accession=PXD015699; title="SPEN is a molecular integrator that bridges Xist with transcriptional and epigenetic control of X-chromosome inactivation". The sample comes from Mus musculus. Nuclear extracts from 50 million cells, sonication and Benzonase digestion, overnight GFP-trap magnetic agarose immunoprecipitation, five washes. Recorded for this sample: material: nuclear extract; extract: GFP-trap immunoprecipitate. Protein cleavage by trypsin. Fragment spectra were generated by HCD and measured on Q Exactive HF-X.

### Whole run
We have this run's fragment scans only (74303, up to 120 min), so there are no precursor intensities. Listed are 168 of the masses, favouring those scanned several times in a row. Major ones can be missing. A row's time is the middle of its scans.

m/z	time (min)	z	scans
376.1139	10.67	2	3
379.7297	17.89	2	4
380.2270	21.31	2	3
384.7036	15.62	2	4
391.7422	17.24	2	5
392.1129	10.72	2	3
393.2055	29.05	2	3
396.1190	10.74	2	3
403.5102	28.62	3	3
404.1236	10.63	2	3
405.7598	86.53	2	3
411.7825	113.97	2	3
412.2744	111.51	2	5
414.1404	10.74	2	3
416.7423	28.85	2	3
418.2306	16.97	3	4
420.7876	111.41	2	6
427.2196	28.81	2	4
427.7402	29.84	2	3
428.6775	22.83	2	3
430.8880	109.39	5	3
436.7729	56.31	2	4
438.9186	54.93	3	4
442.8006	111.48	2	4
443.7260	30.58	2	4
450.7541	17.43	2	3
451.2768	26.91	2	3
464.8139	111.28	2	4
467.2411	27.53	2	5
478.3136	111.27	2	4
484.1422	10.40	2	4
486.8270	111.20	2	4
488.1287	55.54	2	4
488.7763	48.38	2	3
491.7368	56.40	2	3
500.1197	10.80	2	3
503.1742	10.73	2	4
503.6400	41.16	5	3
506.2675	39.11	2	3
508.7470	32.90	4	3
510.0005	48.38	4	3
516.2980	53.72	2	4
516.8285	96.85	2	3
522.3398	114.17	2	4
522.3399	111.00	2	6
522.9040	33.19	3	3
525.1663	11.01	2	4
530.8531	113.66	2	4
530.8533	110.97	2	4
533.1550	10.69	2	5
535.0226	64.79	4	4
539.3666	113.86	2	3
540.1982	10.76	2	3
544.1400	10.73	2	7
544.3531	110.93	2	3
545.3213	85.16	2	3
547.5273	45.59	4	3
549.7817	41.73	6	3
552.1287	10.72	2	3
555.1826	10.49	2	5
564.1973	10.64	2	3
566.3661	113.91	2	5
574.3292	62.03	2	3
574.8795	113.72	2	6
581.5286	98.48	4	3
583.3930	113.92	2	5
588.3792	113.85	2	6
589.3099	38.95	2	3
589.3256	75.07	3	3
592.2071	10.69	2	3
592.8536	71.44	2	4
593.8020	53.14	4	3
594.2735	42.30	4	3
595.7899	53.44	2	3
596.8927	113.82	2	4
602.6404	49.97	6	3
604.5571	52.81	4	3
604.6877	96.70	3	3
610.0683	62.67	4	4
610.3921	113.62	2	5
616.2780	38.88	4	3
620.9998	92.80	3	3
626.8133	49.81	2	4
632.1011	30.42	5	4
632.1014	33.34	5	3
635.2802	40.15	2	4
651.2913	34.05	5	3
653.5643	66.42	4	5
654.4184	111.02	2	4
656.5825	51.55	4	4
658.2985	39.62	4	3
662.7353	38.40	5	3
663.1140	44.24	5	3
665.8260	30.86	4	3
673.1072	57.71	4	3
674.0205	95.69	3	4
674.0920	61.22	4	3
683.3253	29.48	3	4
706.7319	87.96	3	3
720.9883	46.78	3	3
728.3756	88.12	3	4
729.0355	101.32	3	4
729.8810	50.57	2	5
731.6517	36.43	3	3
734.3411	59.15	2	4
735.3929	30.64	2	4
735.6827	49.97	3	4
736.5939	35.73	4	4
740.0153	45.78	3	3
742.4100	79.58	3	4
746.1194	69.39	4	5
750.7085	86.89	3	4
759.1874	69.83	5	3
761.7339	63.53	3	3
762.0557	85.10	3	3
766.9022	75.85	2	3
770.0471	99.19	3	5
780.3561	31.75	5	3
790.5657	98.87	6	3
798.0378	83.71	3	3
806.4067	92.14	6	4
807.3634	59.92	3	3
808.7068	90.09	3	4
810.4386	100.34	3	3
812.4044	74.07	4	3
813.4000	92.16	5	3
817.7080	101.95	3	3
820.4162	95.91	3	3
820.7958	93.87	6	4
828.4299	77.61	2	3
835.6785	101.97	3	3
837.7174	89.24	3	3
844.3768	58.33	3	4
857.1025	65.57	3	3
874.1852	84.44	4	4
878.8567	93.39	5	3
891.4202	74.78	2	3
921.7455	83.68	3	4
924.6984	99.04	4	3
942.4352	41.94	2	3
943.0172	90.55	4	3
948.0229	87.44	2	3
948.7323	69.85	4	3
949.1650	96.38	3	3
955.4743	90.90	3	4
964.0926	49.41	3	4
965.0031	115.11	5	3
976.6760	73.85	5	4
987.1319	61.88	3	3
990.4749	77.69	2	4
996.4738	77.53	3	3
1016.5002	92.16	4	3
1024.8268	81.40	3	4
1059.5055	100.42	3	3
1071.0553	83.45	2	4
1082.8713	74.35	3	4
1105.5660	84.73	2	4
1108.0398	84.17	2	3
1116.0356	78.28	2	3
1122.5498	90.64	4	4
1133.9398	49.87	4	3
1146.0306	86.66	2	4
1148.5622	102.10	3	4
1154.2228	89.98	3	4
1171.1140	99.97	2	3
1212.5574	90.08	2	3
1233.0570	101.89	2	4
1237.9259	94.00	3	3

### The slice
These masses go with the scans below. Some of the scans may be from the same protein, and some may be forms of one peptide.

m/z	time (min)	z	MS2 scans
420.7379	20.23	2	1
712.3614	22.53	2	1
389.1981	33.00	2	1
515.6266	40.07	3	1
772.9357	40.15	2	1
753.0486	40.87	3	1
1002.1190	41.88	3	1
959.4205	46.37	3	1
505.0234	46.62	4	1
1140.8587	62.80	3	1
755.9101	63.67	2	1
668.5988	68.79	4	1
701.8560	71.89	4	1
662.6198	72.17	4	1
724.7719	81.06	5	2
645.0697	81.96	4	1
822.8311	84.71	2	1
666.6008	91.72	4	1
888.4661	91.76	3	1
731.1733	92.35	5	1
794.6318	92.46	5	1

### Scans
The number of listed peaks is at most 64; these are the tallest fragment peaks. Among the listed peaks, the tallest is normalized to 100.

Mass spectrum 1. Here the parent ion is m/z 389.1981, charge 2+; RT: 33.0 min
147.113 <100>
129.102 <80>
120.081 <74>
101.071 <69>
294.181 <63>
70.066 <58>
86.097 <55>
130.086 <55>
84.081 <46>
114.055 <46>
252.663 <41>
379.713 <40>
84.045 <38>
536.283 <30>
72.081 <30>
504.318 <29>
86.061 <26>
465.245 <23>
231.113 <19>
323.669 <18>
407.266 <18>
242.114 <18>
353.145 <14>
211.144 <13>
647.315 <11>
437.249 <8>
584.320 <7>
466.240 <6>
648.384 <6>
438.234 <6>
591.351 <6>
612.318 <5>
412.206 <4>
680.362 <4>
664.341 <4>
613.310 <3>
Annotated peaks:
Q-17 immonium: 84.045
K-17 immonium: 84.081
a1: 86.061
Q immonium: 101.071
b1: 114.055
F immonium: 120.081
y1-18: 129.102
y1-17: 130.086
y1: 147.113
b2: 242.114
y5: 536.283
y6-17: 647.315
y6: 664.341
Interpretation: (ac)-AQFGGQK
Reliability: very likely, 90%
Next best: -

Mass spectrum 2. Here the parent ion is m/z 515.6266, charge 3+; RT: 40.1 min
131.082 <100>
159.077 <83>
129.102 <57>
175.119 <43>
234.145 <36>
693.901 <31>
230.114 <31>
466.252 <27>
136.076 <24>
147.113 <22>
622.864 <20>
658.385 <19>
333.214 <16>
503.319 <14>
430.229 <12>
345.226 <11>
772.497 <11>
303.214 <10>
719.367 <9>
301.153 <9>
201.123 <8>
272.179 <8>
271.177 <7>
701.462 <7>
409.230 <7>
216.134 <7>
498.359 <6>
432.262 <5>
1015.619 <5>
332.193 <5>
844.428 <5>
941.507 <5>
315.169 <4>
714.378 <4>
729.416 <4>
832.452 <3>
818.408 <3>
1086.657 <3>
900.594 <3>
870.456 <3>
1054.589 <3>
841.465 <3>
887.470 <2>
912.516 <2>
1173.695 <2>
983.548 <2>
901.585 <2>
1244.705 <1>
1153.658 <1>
Annotated peaks:
y1-18: 129.102
a2: 131.082
y1: 147.113
b2: 159.077
y2-18: 216.134
b3: 230.114
y2: 234.145
b4: 301.153
internal-ADK: 315.169
y3: 333.214
y5: 503.319
y13^2: 622.864
y14^2: 658.385
y15^2: 693.901
y7: 701.462
y16^2: 729.416
y8: 772.497
b10: 844.428
y9: 900.594
y10: 1015.619
y11: 1086.657
y12: 1173.695
y13: 1244.705
Interpretation: SAAAASADKAVVGIVSK
Reliability: likely, 75%
Next best: -

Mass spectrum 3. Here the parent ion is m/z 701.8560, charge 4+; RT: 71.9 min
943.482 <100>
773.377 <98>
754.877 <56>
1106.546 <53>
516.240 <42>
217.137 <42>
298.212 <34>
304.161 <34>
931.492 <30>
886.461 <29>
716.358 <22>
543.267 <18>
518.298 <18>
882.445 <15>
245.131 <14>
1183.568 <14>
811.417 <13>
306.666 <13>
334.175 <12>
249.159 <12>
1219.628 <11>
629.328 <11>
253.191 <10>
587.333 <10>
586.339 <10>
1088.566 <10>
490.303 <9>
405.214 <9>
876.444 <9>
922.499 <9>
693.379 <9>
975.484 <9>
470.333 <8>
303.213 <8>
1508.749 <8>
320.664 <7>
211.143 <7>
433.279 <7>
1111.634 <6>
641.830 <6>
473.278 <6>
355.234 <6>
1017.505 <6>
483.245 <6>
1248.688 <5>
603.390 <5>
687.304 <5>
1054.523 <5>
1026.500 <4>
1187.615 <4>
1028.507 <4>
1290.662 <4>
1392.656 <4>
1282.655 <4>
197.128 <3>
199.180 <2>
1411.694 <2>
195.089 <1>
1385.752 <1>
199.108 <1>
Annotated peaks:
y2: 303.213
b5^2: 320.664
b8-18^2: 483.245
b4: 543.267
y10^2: 641.830
y12^2: 754.877
y13^2: 811.417
b7: 882.445
y7: 975.484
y17-18^2: 1017.505
y17^2: 1026.500
b9: 1054.523
y8: 1088.566
b10: 1183.568
y10: 1282.655
y11: 1411.694
y12: 1508.749
Interpretation: AREWPLETAELPEGHLEDWLEKR
Reliability: near certain, 99%
Next best: -
Probably co-isolated: LALYGLGSIPDER [z=2] - b3 298.212, y2 304.161, y4 516.240, b5 518.298, y5 629.328, y6 716.358, y7 773.377, y8 886.461, y9 943.482, y10 1106.546, y11 1219.628, y12 1290.662

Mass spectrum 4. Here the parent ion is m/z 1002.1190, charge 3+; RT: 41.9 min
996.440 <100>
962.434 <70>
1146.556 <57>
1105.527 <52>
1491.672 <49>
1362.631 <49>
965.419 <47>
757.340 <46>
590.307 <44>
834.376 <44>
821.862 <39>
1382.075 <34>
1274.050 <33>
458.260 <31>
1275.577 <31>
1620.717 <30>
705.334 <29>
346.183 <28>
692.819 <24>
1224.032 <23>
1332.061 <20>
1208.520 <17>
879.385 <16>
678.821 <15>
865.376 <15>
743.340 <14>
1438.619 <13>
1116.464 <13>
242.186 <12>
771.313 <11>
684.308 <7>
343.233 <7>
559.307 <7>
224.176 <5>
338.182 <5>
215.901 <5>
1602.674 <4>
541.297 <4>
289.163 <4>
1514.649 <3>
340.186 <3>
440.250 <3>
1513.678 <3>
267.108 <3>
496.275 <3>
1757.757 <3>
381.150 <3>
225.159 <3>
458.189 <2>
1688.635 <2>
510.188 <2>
Annotated peaks:
b2-18: 224.176
b2-17: 225.159
b2: 242.186
internal-HE: 267.108
y2: 289.163
b3: 343.233
y3: 346.183
internal-ENH: 381.150
b4-18: 440.250
b4: 458.260
b5-18: 541.297
b5: 559.307
y5: 590.307
b12-17^2: 684.308
b12^2: 692.819
y6: 705.334
b13^2: 757.340
b14^2: 821.862
y7: 834.376
b15^2: 865.376
y15^2: 879.385
y8: 962.434
b17^2: 965.419
p-17^3: 996.440
y10: 1146.556
y22^2: 1274.050
y12: 1362.631
y24^2: 1382.075
y25^2: 1438.619
y13: 1491.672
b13: 1513.678
y14: 1620.717
Interpretation: KLTDTSKDDENHEESEALQEDMLGNR
Reliability: near certain, 99%
Next best: -

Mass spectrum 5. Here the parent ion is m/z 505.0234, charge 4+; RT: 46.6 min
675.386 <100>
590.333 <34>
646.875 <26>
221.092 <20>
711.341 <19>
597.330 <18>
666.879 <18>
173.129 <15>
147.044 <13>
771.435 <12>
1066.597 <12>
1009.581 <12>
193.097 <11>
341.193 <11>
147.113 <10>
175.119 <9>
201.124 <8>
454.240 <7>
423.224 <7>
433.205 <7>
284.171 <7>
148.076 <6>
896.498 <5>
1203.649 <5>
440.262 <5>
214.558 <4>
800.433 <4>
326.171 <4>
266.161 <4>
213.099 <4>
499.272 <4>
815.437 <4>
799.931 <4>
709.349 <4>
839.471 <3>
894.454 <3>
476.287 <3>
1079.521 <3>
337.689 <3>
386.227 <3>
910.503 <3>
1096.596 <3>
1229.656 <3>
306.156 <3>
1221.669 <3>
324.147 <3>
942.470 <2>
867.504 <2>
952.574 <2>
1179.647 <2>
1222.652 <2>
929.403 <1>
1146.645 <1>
Annotated peaks: -
Interpretation: unassigned

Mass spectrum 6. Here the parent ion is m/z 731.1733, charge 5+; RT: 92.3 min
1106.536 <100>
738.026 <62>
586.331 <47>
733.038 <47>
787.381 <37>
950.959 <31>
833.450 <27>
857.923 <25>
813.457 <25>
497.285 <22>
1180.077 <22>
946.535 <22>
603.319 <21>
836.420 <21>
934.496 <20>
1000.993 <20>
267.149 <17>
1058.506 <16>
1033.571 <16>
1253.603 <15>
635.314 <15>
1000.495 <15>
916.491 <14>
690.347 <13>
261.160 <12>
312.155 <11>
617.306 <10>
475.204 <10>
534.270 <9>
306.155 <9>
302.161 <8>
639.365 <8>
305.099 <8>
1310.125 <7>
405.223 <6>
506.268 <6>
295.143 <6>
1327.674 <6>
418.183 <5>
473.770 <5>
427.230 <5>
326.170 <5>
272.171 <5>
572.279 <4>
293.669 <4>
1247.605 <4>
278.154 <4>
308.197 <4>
Annotated peaks:
internal-LF: 261.160
internal-FF-28: 267.149
internal-FF: 295.143
internal-PAH: 306.155
internal-PDV: 312.155
internal-VPAH: 405.223
b5: 506.268
internal-PAHVE: 534.270
y14^3: 572.279
internal-PAHVET: 635.314
y18^3: 738.026
y14^2: 857.923
b9-18: 916.491
b9: 934.496
y15^2: 950.959
y16^2: 1000.495
y16^2 isotope: 1000.993
b10: 1033.571
y18^2: 1106.536
y19^2: 1180.077
y10-17: 1247.605
y20^2: 1253.603
y21^2: 1310.125
Interpretation: TVPAHVETVVLFFPDVWHCLPTRSEWETLSR
Reliability: very likely, 90%
Next best: -

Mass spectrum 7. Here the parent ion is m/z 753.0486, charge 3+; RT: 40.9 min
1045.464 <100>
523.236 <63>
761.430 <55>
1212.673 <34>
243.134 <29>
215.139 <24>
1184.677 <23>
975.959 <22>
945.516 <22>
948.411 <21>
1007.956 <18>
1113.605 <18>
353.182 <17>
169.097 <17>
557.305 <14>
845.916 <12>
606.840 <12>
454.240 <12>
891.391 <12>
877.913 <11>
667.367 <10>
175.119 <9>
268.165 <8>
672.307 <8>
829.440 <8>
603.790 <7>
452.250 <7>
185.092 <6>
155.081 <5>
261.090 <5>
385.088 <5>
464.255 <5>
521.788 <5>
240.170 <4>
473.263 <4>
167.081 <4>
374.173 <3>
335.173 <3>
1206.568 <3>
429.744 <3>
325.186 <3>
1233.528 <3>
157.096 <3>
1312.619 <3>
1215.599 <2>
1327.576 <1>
Annotated peaks:
internal-PG: 155.081
internal-PS-28: 157.096
internal-PS-18: 167.081
internal-PA: 169.097
internal-PS: 185.092
internal-PAV: 268.165
internal-AVPG: 325.186
internal-PSPA: 353.182
b8^2: 429.744
internal-PSPAV: 452.250
b4: 454.240
b9-18^2: 464.255
b9^2: 473.263
b10^2: 521.788
y12^2: 523.236
b11^2: 557.305
b12^2: 606.840
y7-18: 672.307
b7: 761.430
y10: 891.391
b9: 945.516
y11: 948.411
y12: 1045.464
b11: 1113.605
a12: 1184.677
b12: 1212.673
y15: 1312.619
Interpretation: RPAEPPLPSPAVPGGGSGSNNGNK
Reliability: very likely, 90%
Next best: -

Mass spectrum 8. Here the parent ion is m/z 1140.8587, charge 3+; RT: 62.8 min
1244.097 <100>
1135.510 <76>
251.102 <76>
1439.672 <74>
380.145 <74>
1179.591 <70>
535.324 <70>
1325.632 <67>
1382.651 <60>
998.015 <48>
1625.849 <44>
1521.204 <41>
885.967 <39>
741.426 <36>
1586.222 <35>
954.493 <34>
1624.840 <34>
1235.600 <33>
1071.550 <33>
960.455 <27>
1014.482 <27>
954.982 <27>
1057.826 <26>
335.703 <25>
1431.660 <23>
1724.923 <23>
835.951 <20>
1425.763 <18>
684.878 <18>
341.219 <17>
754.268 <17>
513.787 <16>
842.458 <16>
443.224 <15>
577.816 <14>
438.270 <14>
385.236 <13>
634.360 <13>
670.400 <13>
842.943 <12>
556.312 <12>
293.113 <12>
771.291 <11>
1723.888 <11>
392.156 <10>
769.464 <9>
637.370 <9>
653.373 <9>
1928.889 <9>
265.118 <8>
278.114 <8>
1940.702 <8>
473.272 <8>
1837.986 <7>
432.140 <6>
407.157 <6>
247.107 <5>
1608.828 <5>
Annotated peaks:
b2: 251.102
internal-YE-28: 265.118
internal-YN: 278.114
internal-YE: 293.113
y5^2: 335.703
b3: 380.145
y6^2: 385.236
internal-YNN: 392.156
internal-EYN: 407.157
y8^2: 513.787
y4-17: 556.312
y9^2: 577.816
y10^2: 634.360
y5-17: 653.373
y5: 670.400
y11^2: 684.878
y12^2: 741.426
b6-17: 754.268
y6: 769.464
b6: 771.291
y14^2: 842.458
y15^2: 885.967
y16^2: 954.493
y17^2: 998.015
y25^3: 1014.482
y18^2: 1071.550
y20^2: 1179.591
y21-17^2: 1235.600
y21^2: 1244.097
y22^2: 1325.632
y23^2: 1382.651
y24^2: 1439.672
y25^2: 1521.204
Interpretation: SYEYNNYEESFSHSSDLTLQQEVPIRER
Reliability: near certain, 99%
Next best: -

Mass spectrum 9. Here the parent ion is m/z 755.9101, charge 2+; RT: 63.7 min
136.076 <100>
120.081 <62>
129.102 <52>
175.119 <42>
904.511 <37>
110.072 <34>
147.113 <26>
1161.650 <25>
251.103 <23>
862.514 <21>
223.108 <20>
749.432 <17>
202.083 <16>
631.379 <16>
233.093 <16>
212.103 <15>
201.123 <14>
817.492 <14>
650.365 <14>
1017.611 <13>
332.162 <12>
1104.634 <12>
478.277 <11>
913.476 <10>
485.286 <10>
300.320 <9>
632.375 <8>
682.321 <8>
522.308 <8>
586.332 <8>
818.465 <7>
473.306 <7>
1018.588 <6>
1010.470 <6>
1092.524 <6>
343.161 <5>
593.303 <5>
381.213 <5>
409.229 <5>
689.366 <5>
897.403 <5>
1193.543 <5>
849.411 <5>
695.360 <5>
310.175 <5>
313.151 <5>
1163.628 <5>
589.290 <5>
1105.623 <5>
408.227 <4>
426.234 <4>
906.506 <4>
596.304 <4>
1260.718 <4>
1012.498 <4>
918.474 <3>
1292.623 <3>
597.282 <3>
Annotated peaks:
y1-18: 129.102
Y immonium: 136.076
y1: 147.113
internal-SL: 201.123
a2: 223.108
b2-18: 233.093
b2: 251.103
b3-18: 332.162
y4: 473.306
b6-18: 589.290
y6: 631.379
y8: 817.492
y9: 904.511
y10: 1017.611
y11: 1104.634
y12: 1161.650
y13: 1260.718
Interpretation: YSVGSLSSVSANVLK
Reliability: near certain, 99%
Next best: -

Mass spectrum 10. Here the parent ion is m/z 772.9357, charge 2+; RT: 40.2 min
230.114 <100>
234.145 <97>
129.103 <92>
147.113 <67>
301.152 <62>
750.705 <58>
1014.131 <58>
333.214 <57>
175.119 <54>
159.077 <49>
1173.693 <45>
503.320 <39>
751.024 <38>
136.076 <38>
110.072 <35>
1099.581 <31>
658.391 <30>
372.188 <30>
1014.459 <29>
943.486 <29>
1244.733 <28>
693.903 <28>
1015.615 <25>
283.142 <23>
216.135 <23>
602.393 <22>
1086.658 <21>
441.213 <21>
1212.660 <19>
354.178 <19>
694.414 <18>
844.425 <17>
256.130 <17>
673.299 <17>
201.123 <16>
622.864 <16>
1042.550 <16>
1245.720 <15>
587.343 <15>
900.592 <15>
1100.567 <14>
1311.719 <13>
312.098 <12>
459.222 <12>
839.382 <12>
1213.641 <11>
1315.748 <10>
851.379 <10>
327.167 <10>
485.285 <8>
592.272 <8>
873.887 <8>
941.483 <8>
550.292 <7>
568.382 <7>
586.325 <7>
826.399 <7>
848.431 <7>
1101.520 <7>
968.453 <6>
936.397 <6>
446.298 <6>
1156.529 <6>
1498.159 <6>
Annotated peaks:
y1-18: 129.103
y1: 147.113
b2: 159.077
y2-18: 216.135
b3: 230.114
y2: 234.145
b4-18: 283.142
b4: 301.152
y3: 333.214
b5-18: 354.178
b5: 372.188
b6-18: 441.213
y4: 446.298
b6: 459.222
y5: 503.320
b13^2: 550.292
y12^2: 587.343
y6: 602.393
y13^2: 622.864
y14^2: 658.391
y15^2: 693.903
b10-18: 826.399
b10: 844.425
y9: 900.592
b11: 943.486
y10: 1015.615
b12: 1042.550
y11: 1086.658
b13: 1099.581
y12: 1173.693
b14: 1212.660
y13: 1244.733
b15: 1311.719
y14: 1315.748
Interpretation: SAAAASADKAVVGIVSK
Reliability: likely, 75%
Next best: -

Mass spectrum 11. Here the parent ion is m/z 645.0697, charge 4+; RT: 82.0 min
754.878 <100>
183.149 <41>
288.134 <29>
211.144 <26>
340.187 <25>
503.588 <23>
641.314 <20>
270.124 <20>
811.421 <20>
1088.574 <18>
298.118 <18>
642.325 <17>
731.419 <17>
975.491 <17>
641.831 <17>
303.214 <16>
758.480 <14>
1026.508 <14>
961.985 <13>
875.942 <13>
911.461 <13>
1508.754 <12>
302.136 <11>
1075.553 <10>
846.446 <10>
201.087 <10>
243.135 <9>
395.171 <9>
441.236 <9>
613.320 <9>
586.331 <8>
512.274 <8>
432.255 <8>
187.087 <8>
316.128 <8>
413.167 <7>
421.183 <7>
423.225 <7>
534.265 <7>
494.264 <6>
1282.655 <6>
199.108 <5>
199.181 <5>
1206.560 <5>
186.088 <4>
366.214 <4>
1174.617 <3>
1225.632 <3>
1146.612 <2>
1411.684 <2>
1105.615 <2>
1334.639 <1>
Compared with scan 3, this peptide measures about 227.15 Da lighter. The peaks in common include scan 3's y7, y8, y10, y10^2, y12, y12^2, y13^2 and y17^2. Moved by the same mass: scan 3's b4 to 316.128 (b2 here).
Annotated peaks:
internal-PL-28: 183.149
internal-AE: 201.087
internal-PL: 211.144
internal-LE: 243.135
a2: 288.134
b2-18: 298.118
internal-ETA: 302.136
y2: 303.214
b2: 316.128
internal-PLE: 340.187
y5^2: 366.214
b3-18: 395.171
internal-PEGH: 421.183
y3: 432.255
internal-PLET: 441.236
y12^3: 503.588
internal-PLETA: 512.274
internal-PEGHL: 534.265
y9^2: 613.320
internal-PLETAE: 641.314
y10^2: 641.831
y5: 731.419
y12^2: 754.878
y13^2: 811.421
y6: 846.446
y14^2: 875.942
y15^2: 911.461
y16^2: 961.985
y7: 975.491
y17^2: 1026.508
y8: 1088.574
y9: 1225.632
y10: 1282.655
y12: 1508.754
Interpretation: EWPLETAELPEGHLEDWLEKR
Reliability: near certain, 99%
Next best: -

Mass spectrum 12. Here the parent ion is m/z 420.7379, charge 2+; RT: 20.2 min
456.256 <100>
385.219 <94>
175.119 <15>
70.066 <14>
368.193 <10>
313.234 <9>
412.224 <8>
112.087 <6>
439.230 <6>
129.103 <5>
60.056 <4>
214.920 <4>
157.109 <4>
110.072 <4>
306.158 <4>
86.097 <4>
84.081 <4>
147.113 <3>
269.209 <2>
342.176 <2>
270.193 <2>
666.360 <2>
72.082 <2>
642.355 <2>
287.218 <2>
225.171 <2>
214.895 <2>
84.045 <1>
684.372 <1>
Annotated peaks:
P immonium: 70.066
L/I immonium: 86.097
R-17 immonium: 112.087
y1-18: 157.109
y1: 175.119
b2: 270.193
y3-17: 342.176
b3-17: 368.193
b3: 385.219
p-17^2: 412.224
y4-17: 439.230
y4: 456.256
b6: 666.360
y6: 684.372
Interpretation: RLDPPSR
Reliability: very likely, 95%
Next best: -

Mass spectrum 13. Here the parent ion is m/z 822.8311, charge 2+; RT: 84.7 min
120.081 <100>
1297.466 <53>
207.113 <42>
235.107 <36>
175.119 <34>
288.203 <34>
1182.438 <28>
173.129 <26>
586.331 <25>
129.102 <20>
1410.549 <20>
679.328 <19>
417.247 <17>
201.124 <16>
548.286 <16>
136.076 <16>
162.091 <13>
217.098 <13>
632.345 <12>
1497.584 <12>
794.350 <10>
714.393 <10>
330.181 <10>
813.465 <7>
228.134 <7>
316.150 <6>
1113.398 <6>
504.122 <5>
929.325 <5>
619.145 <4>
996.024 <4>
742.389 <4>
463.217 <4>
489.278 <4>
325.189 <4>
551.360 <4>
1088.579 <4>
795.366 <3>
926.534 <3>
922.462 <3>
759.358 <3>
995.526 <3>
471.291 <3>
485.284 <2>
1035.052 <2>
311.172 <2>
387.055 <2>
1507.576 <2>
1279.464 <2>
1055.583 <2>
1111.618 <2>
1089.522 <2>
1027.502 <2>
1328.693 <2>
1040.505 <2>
Annotated peaks:
F immonium: 120.081
internal-SL-28: 173.129
y1: 175.119
internal-SL: 201.124
a2: 207.113
b2-18: 217.098
b2: 235.107
y2: 288.203
internal-SLD: 316.150
b3-18: 330.181
y3: 417.247
b4: 463.217
y4: 548.286
y5: 679.328
y6: 794.350
y10: 1182.438
y11-18: 1279.464
y11: 1297.466
y12: 1410.549
y13: 1497.584
Interpretation: FSLDCP(ox)S(-h2o)CDMMELR
Reliability: likely, 80%
Next best: -

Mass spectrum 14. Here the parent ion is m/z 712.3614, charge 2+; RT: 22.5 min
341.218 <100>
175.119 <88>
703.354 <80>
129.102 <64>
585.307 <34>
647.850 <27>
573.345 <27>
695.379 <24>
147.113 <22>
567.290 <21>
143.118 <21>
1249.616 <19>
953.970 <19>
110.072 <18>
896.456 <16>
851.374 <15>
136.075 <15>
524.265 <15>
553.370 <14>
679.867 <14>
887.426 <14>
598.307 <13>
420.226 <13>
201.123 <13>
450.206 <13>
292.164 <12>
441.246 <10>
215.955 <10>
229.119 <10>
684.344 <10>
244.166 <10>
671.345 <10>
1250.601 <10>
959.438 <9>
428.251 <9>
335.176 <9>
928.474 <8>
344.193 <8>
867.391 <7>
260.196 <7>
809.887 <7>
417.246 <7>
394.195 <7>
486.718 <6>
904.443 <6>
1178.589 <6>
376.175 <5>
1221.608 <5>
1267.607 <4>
Annotated peaks:
Y immonium: 136.075
y1: 175.119
a2: 201.123
b2: 229.119
y3: 417.246
y4: 573.345
y9^2: 598.307
y10^2: 647.850
y5-17: 671.345
p-18^2: 703.354
b7: 851.374
y7-17: 887.426
y7: 904.443
y9-17: 1178.589
a10: 1221.608
b10: 1249.616
Interpretation: EVYKSEDRLER
Reliability: near certain, 99%
Next best: -

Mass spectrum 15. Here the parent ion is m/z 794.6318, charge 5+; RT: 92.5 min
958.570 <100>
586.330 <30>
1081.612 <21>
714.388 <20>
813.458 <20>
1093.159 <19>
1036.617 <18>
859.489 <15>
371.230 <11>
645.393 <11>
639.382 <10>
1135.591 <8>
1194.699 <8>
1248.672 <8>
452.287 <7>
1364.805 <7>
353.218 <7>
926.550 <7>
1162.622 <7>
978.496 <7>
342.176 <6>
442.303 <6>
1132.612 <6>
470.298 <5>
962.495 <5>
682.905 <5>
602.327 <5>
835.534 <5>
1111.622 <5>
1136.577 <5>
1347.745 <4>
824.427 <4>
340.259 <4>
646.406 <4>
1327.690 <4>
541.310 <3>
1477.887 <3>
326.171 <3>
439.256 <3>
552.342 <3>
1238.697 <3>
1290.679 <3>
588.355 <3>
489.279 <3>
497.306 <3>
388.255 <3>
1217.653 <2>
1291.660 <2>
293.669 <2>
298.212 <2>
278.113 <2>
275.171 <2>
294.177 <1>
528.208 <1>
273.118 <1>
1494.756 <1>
Annotated peaks:
y2: 275.171
b3: 340.259
y3-17: 371.230
y3: 388.255
b15^3: 541.310
y6: 645.393
y8: 859.489
y12: 1217.653
y14: 1494.756
Interpretation: LLLPTPTIKQESKDGEENVGLIVYNGAMVDVGSLLQK
Reliability: very likely, 90%
Next best: -
Probably co-isolated: NQVLYSTMLVFFK [z=2] - b3 342.176, y9 1135.591, y10 1248.672, y11 1347.745

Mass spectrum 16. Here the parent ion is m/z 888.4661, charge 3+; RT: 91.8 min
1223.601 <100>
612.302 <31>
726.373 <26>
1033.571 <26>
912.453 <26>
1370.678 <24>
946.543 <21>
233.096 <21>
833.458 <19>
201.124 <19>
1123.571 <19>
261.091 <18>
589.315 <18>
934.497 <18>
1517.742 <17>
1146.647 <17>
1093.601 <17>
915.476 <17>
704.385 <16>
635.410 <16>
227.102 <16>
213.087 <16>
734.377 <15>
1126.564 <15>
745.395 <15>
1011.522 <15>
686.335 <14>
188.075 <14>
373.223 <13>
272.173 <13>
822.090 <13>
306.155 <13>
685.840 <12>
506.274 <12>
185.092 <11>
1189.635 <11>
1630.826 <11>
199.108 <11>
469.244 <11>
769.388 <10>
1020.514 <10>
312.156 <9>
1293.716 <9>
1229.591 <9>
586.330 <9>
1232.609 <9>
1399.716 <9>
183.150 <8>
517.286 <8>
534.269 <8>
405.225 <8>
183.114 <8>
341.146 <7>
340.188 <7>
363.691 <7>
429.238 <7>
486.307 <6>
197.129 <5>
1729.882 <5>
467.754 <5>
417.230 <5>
Against scan 6, this peptide measures about 988.45 Da lighter. Recurring here: scan 6's b5, b9 and b10. Moved by the same mass, divided by the ion's charge: scan 6's y14^2 to 363.691 (y6^2 here), y18^2 to 612.302 (y10^2 here), y19^2 to 685.840 (y11^2 here).
Annotated peaks:
b2-18: 183.114
internal-PD-28: 185.092
internal-VP: 197.129
internal-PT: 199.108
b2: 201.124
internal-PD: 213.087
internal-PAH: 306.155
internal-PDV: 312.156
y6^2: 363.691
y3: 373.223
internal-VPAH: 405.225
internal-VETV: 429.238
b9^2: 467.754
y4: 486.307
b5: 506.274
b10^2: 517.286
internal-PAHVE: 534.269
y5: 589.315
y10^2: 612.302
y11^2: 685.840
y6: 726.373
b7: 734.377
y7: 912.453
b9: 934.497
y8: 1011.522
b10: 1033.571
y9: 1126.564
b11: 1146.647
y10: 1223.601
b12: 1293.716
y11: 1370.678
y12: 1517.742
y13: 1630.826
y14: 1729.882
Interpretation: TVPAHVETVVLFFPDVWHCLPTR
Reliability: near certain, 99%
Next best: -

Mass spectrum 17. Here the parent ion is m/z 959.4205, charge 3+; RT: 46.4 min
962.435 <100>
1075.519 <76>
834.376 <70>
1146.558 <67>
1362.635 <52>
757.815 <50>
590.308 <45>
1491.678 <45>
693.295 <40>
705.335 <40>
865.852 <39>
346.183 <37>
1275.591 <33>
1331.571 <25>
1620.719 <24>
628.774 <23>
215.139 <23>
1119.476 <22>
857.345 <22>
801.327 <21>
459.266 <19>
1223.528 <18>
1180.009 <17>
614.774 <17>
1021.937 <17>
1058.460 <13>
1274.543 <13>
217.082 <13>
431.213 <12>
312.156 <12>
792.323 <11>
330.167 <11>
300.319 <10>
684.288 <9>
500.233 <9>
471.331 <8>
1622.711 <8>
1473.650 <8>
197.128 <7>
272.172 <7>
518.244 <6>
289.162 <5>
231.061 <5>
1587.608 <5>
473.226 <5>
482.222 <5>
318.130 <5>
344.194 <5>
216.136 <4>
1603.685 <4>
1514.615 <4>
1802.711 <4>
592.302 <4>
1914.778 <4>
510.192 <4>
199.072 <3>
Against scan 4, this peptide measures about 128.10 Da lighter. Shared peaks include scan 4's y5, y6, y7, y8, y10, y12, y13 and y14. Moved by the same mass, divided by the ion's charge: scan 4's b3 to 215.139 (b2 here), b4 to 330.167 (b3 here), b5 to 431.213 (b4 here), b12^2 to 628.774 (b11^2 here), b13^2 to 693.295 (b12^2 here).
Annotated peaks:
b2-18: 197.128
internal-TD-18: 199.072
b2: 215.139
internal-SK: 216.136
internal-TD: 217.082
internal-DD: 231.061
y2: 289.162
b3-18: 312.156
internal-TDT: 318.130
b3: 330.167
y3: 346.183
b4: 431.213
y4: 459.266
b5-18: 500.233
internal-ENHE: 510.192
b5: 518.244
y5: 590.308
b11^2: 628.774
b12-18^2: 684.288
b12^2: 693.295
y6: 705.335
b13^2: 757.815
b14-18^2: 792.323
b14^2: 801.327
y7: 834.376
b15-17^2: 857.345
b15^2: 865.852
y8: 962.435
b18^2: 1021.937
y9: 1075.519
b10: 1119.476
y10: 1146.558
y20^2: 1180.009
y21^2: 1223.528
y11: 1275.591
y23^2: 1331.571
y12: 1362.635
y13-18: 1473.650
y13: 1491.678
b13: 1514.615
y14-17: 1603.685
y14: 1620.719
Interpretation: LTDTSKDDENHEESEALQEDMLGNR
Reliability: near certain, 99%
Next best: -

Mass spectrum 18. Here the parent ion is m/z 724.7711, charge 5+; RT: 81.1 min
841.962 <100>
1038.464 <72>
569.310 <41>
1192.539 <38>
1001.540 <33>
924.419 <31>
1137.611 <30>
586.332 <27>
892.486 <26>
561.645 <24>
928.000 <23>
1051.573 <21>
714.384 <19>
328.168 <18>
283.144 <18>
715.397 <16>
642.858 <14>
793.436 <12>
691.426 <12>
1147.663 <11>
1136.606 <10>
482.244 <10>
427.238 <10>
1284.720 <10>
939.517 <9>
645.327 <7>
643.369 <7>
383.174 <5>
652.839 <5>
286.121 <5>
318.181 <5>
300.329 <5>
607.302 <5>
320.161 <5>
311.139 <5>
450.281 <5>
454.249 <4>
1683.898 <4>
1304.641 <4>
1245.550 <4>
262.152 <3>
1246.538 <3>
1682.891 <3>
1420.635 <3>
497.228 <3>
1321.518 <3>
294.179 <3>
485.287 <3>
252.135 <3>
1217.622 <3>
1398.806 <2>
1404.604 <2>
Annotated peaks:
internal-PGP: 252.135
internal-GPM: 286.121
internal-VFA: 318.181
internal-TFA: 320.161
internal-PMV: 328.168
internal-PGPM: 383.174
internal-PMVV: 427.238
y3: 450.281
internal-PGPMV: 482.244
y15^3: 561.645
internal-PGMLHA: 607.302
y11^2: 642.858
y5: 691.426
y14^2: 793.436
y15^2: 841.962
y16^2: 892.486
b8: 924.419
y17^2: 928.000
y18^2: 1001.540
b9: 1038.464
y10: 1147.663
b11: 1192.539
y11: 1284.720
b13: 1420.635
Interpretation: AFDRTFADNPGPMVVFATPGMLHAGQSLQIFRK
Reliability: very likely, 90%
Next best: -

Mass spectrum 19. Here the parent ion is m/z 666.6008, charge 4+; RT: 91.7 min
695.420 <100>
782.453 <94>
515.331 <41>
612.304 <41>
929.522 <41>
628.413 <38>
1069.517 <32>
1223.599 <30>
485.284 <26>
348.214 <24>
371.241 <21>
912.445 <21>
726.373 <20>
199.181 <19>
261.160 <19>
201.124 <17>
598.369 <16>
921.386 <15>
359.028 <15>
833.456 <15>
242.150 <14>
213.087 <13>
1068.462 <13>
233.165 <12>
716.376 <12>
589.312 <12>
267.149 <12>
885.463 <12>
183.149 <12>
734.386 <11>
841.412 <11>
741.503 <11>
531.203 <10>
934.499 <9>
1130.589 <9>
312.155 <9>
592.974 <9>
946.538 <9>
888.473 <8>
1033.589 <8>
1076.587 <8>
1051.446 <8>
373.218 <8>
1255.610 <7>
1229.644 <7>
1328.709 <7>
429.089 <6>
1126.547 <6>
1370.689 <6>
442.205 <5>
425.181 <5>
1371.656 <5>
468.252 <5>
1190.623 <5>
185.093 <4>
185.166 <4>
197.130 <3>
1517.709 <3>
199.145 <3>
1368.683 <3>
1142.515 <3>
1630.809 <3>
Same neutral mass as scan 16, at another charge and at about the same time. Shared peaks include that scan's y3, y5, y6, y7, y9, y10, y10^2 and y13.
Annotated peaks:
b2: 201.124
internal-PDV: 312.155
y3: 373.218
y5: 589.312
y10^2: 612.304
b7-18: 716.376
y6: 726.373
b7: 734.386
y7: 912.445
b9: 934.499
y9: 1126.547
y10: 1223.599
y13: 1630.809
Interpretation: TVPAHVETVVLFFPDVWHCLPTR
Reliability: near certain, 98%
Next best: -
Probably co-isolated: ATENDIYNFFSPLNPVR [z=3] - y3 371.241, y4 485.284, b5 531.203, y5 598.369, y6 695.420, y7 782.453, y8 929.522, b9 1068.462, y9 1076.587

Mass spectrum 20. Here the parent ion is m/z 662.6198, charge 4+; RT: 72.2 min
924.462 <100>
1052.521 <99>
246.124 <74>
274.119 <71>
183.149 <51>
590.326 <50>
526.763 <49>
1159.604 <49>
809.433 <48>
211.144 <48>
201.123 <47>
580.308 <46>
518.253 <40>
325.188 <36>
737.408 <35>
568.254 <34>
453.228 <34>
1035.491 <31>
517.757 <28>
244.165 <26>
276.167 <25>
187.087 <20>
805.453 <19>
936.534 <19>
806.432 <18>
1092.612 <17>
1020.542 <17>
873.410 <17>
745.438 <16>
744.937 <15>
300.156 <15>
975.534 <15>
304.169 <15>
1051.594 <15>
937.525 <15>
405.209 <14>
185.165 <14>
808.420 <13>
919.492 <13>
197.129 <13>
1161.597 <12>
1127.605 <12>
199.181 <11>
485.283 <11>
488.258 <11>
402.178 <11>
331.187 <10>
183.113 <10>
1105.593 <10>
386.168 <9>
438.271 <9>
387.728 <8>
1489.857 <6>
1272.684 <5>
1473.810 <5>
Annotated peaks:
a2: 183.149
b2: 211.144
y2: 276.167
internal-PLN: 325.188
y6^2: 331.187
internal-PSSN: 386.168
y7^2: 387.728
y3: 405.209
b4: 438.271
y9^2: 488.258
y11^2: 580.308
y5: 590.326
y20^3: 737.408
b13^2: 744.937
b13^2 isotope: 745.438
b17^2: 937.525
y9: 975.534
y20^2: 1105.593
y11: 1159.604
y12: 1272.684
Interpretation: IPLNPYLNLHSLLPSSNLAGKETR
Reliability: very likely, 90%
Next best: -

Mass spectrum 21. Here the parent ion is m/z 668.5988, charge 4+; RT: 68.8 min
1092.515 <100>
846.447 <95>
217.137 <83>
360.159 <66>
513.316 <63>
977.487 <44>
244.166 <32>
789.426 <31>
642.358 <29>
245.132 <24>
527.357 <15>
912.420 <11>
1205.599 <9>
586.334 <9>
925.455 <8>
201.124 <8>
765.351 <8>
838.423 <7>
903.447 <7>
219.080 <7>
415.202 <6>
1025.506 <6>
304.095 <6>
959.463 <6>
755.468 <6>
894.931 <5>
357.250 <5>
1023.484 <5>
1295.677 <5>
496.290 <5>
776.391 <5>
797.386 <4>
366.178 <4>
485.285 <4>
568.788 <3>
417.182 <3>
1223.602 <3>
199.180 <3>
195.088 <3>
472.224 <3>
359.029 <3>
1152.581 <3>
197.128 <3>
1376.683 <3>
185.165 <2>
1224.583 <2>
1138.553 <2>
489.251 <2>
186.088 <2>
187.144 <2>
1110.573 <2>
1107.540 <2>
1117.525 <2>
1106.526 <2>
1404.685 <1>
Annotated peaks:
y2: 244.166
y3: 357.250
y5: 527.357
y7: 755.468
b7: 765.351
b16^2: 894.931
b8: 912.420
b18^2: 1023.484
b9: 1025.506
b20-18^2: 1092.515
b22-18^2: 1205.599
y12: 1295.677
Interpretation: LQGHDVDFLITHPEEGQEVGLLPK
Reliability: very likely, 90%
Next best: -

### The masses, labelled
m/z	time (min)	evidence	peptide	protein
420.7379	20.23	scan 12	RLDPPSR	Ccar1
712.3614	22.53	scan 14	EVYKSEDRLER	Znf655
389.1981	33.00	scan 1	(ac)-AQFGGQK	Ccar1
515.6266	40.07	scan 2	SAAAASADKAVVGIVSK (uncertain)	-
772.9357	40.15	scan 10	SAAAASADKAVVGIVSK (uncertain)	-
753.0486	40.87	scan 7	RPAEPPLPSPAVPGGGSGSNNGNK	Raver1
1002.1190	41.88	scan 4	KLTDTSKDDENHEESEALQEDMLGNR	Ccar1
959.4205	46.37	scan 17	LTDTSKDDENHEESEALQEDMLGNR	Ccar1
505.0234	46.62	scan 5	not assigned	-
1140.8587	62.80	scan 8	SYEYNNYEESFSHSSDLTLQQEVPIRER	Znf655
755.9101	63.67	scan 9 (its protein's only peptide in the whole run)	YSVGSLSSVSANVLK	Dbf4 (rests on one peptide)
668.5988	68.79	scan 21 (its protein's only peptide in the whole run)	LQGHDVDFLITHPEEGQEVGLLPK	Polm (rests on one peptide)
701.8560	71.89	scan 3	AREWPLETAELPEGHLEDWLEKR	Zmat5
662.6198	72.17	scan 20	IPLNPYLNLHSLLPSSNLAGKETR	Raver1
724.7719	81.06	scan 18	AFDRTFADNPGPMVVFATPGMLHAGQSLQIFRK	Ints11
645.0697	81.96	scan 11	EWPLETAELPEGHLEDWLEKR	Zmat5
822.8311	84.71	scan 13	FSLDCP(ox)S(-h2o)CDMMELR (uncertain)	Ccar1, if the peptide is right
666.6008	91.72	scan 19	TVPAHVETVVLFFPDVWHCLPTR	Ccar1
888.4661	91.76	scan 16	TVPAHVETVVLFFPDVWHCLPTR	Ccar1
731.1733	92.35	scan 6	TVPAHVETVVLFFPDVWHCLPTRSEWETLSR	Ccar1
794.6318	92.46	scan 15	LLLPTPTIKQESKDGEENVGLIVYNGAMVDVGSLLQK	Ccar1

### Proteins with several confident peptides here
- Scans 1, 4, 6, 12, 15, 16, 17 and 19: 7 peptides of Cell division cycle and apoptosis regulator protein 1 (Ccar1, Q8CH18). These scans cover residues 2-8, 291-297, 558-588 and 974-1036 of its 1146 residues. Scan 13 may belong here too.
- Scans 3 and 11: 2 peptides of Zinc finger matrin-type protein 5 (Zmat5, Q9CQR5). These scans cover residues 95-117 of its 170 residues.
- Scans 7 and 20: 2 peptides of Ribonucleoprotein PTB-binding 1 (Raver1, Q9CW46). These scans cover residues 510-533 and 543-566 of its 748 residues.
- Scans 8 and 14: 2 peptides of Zinc finger protein 655 (Znf655, Q9CZP3). These scans cover residues 123-133 and 466-493 of its 541 residues.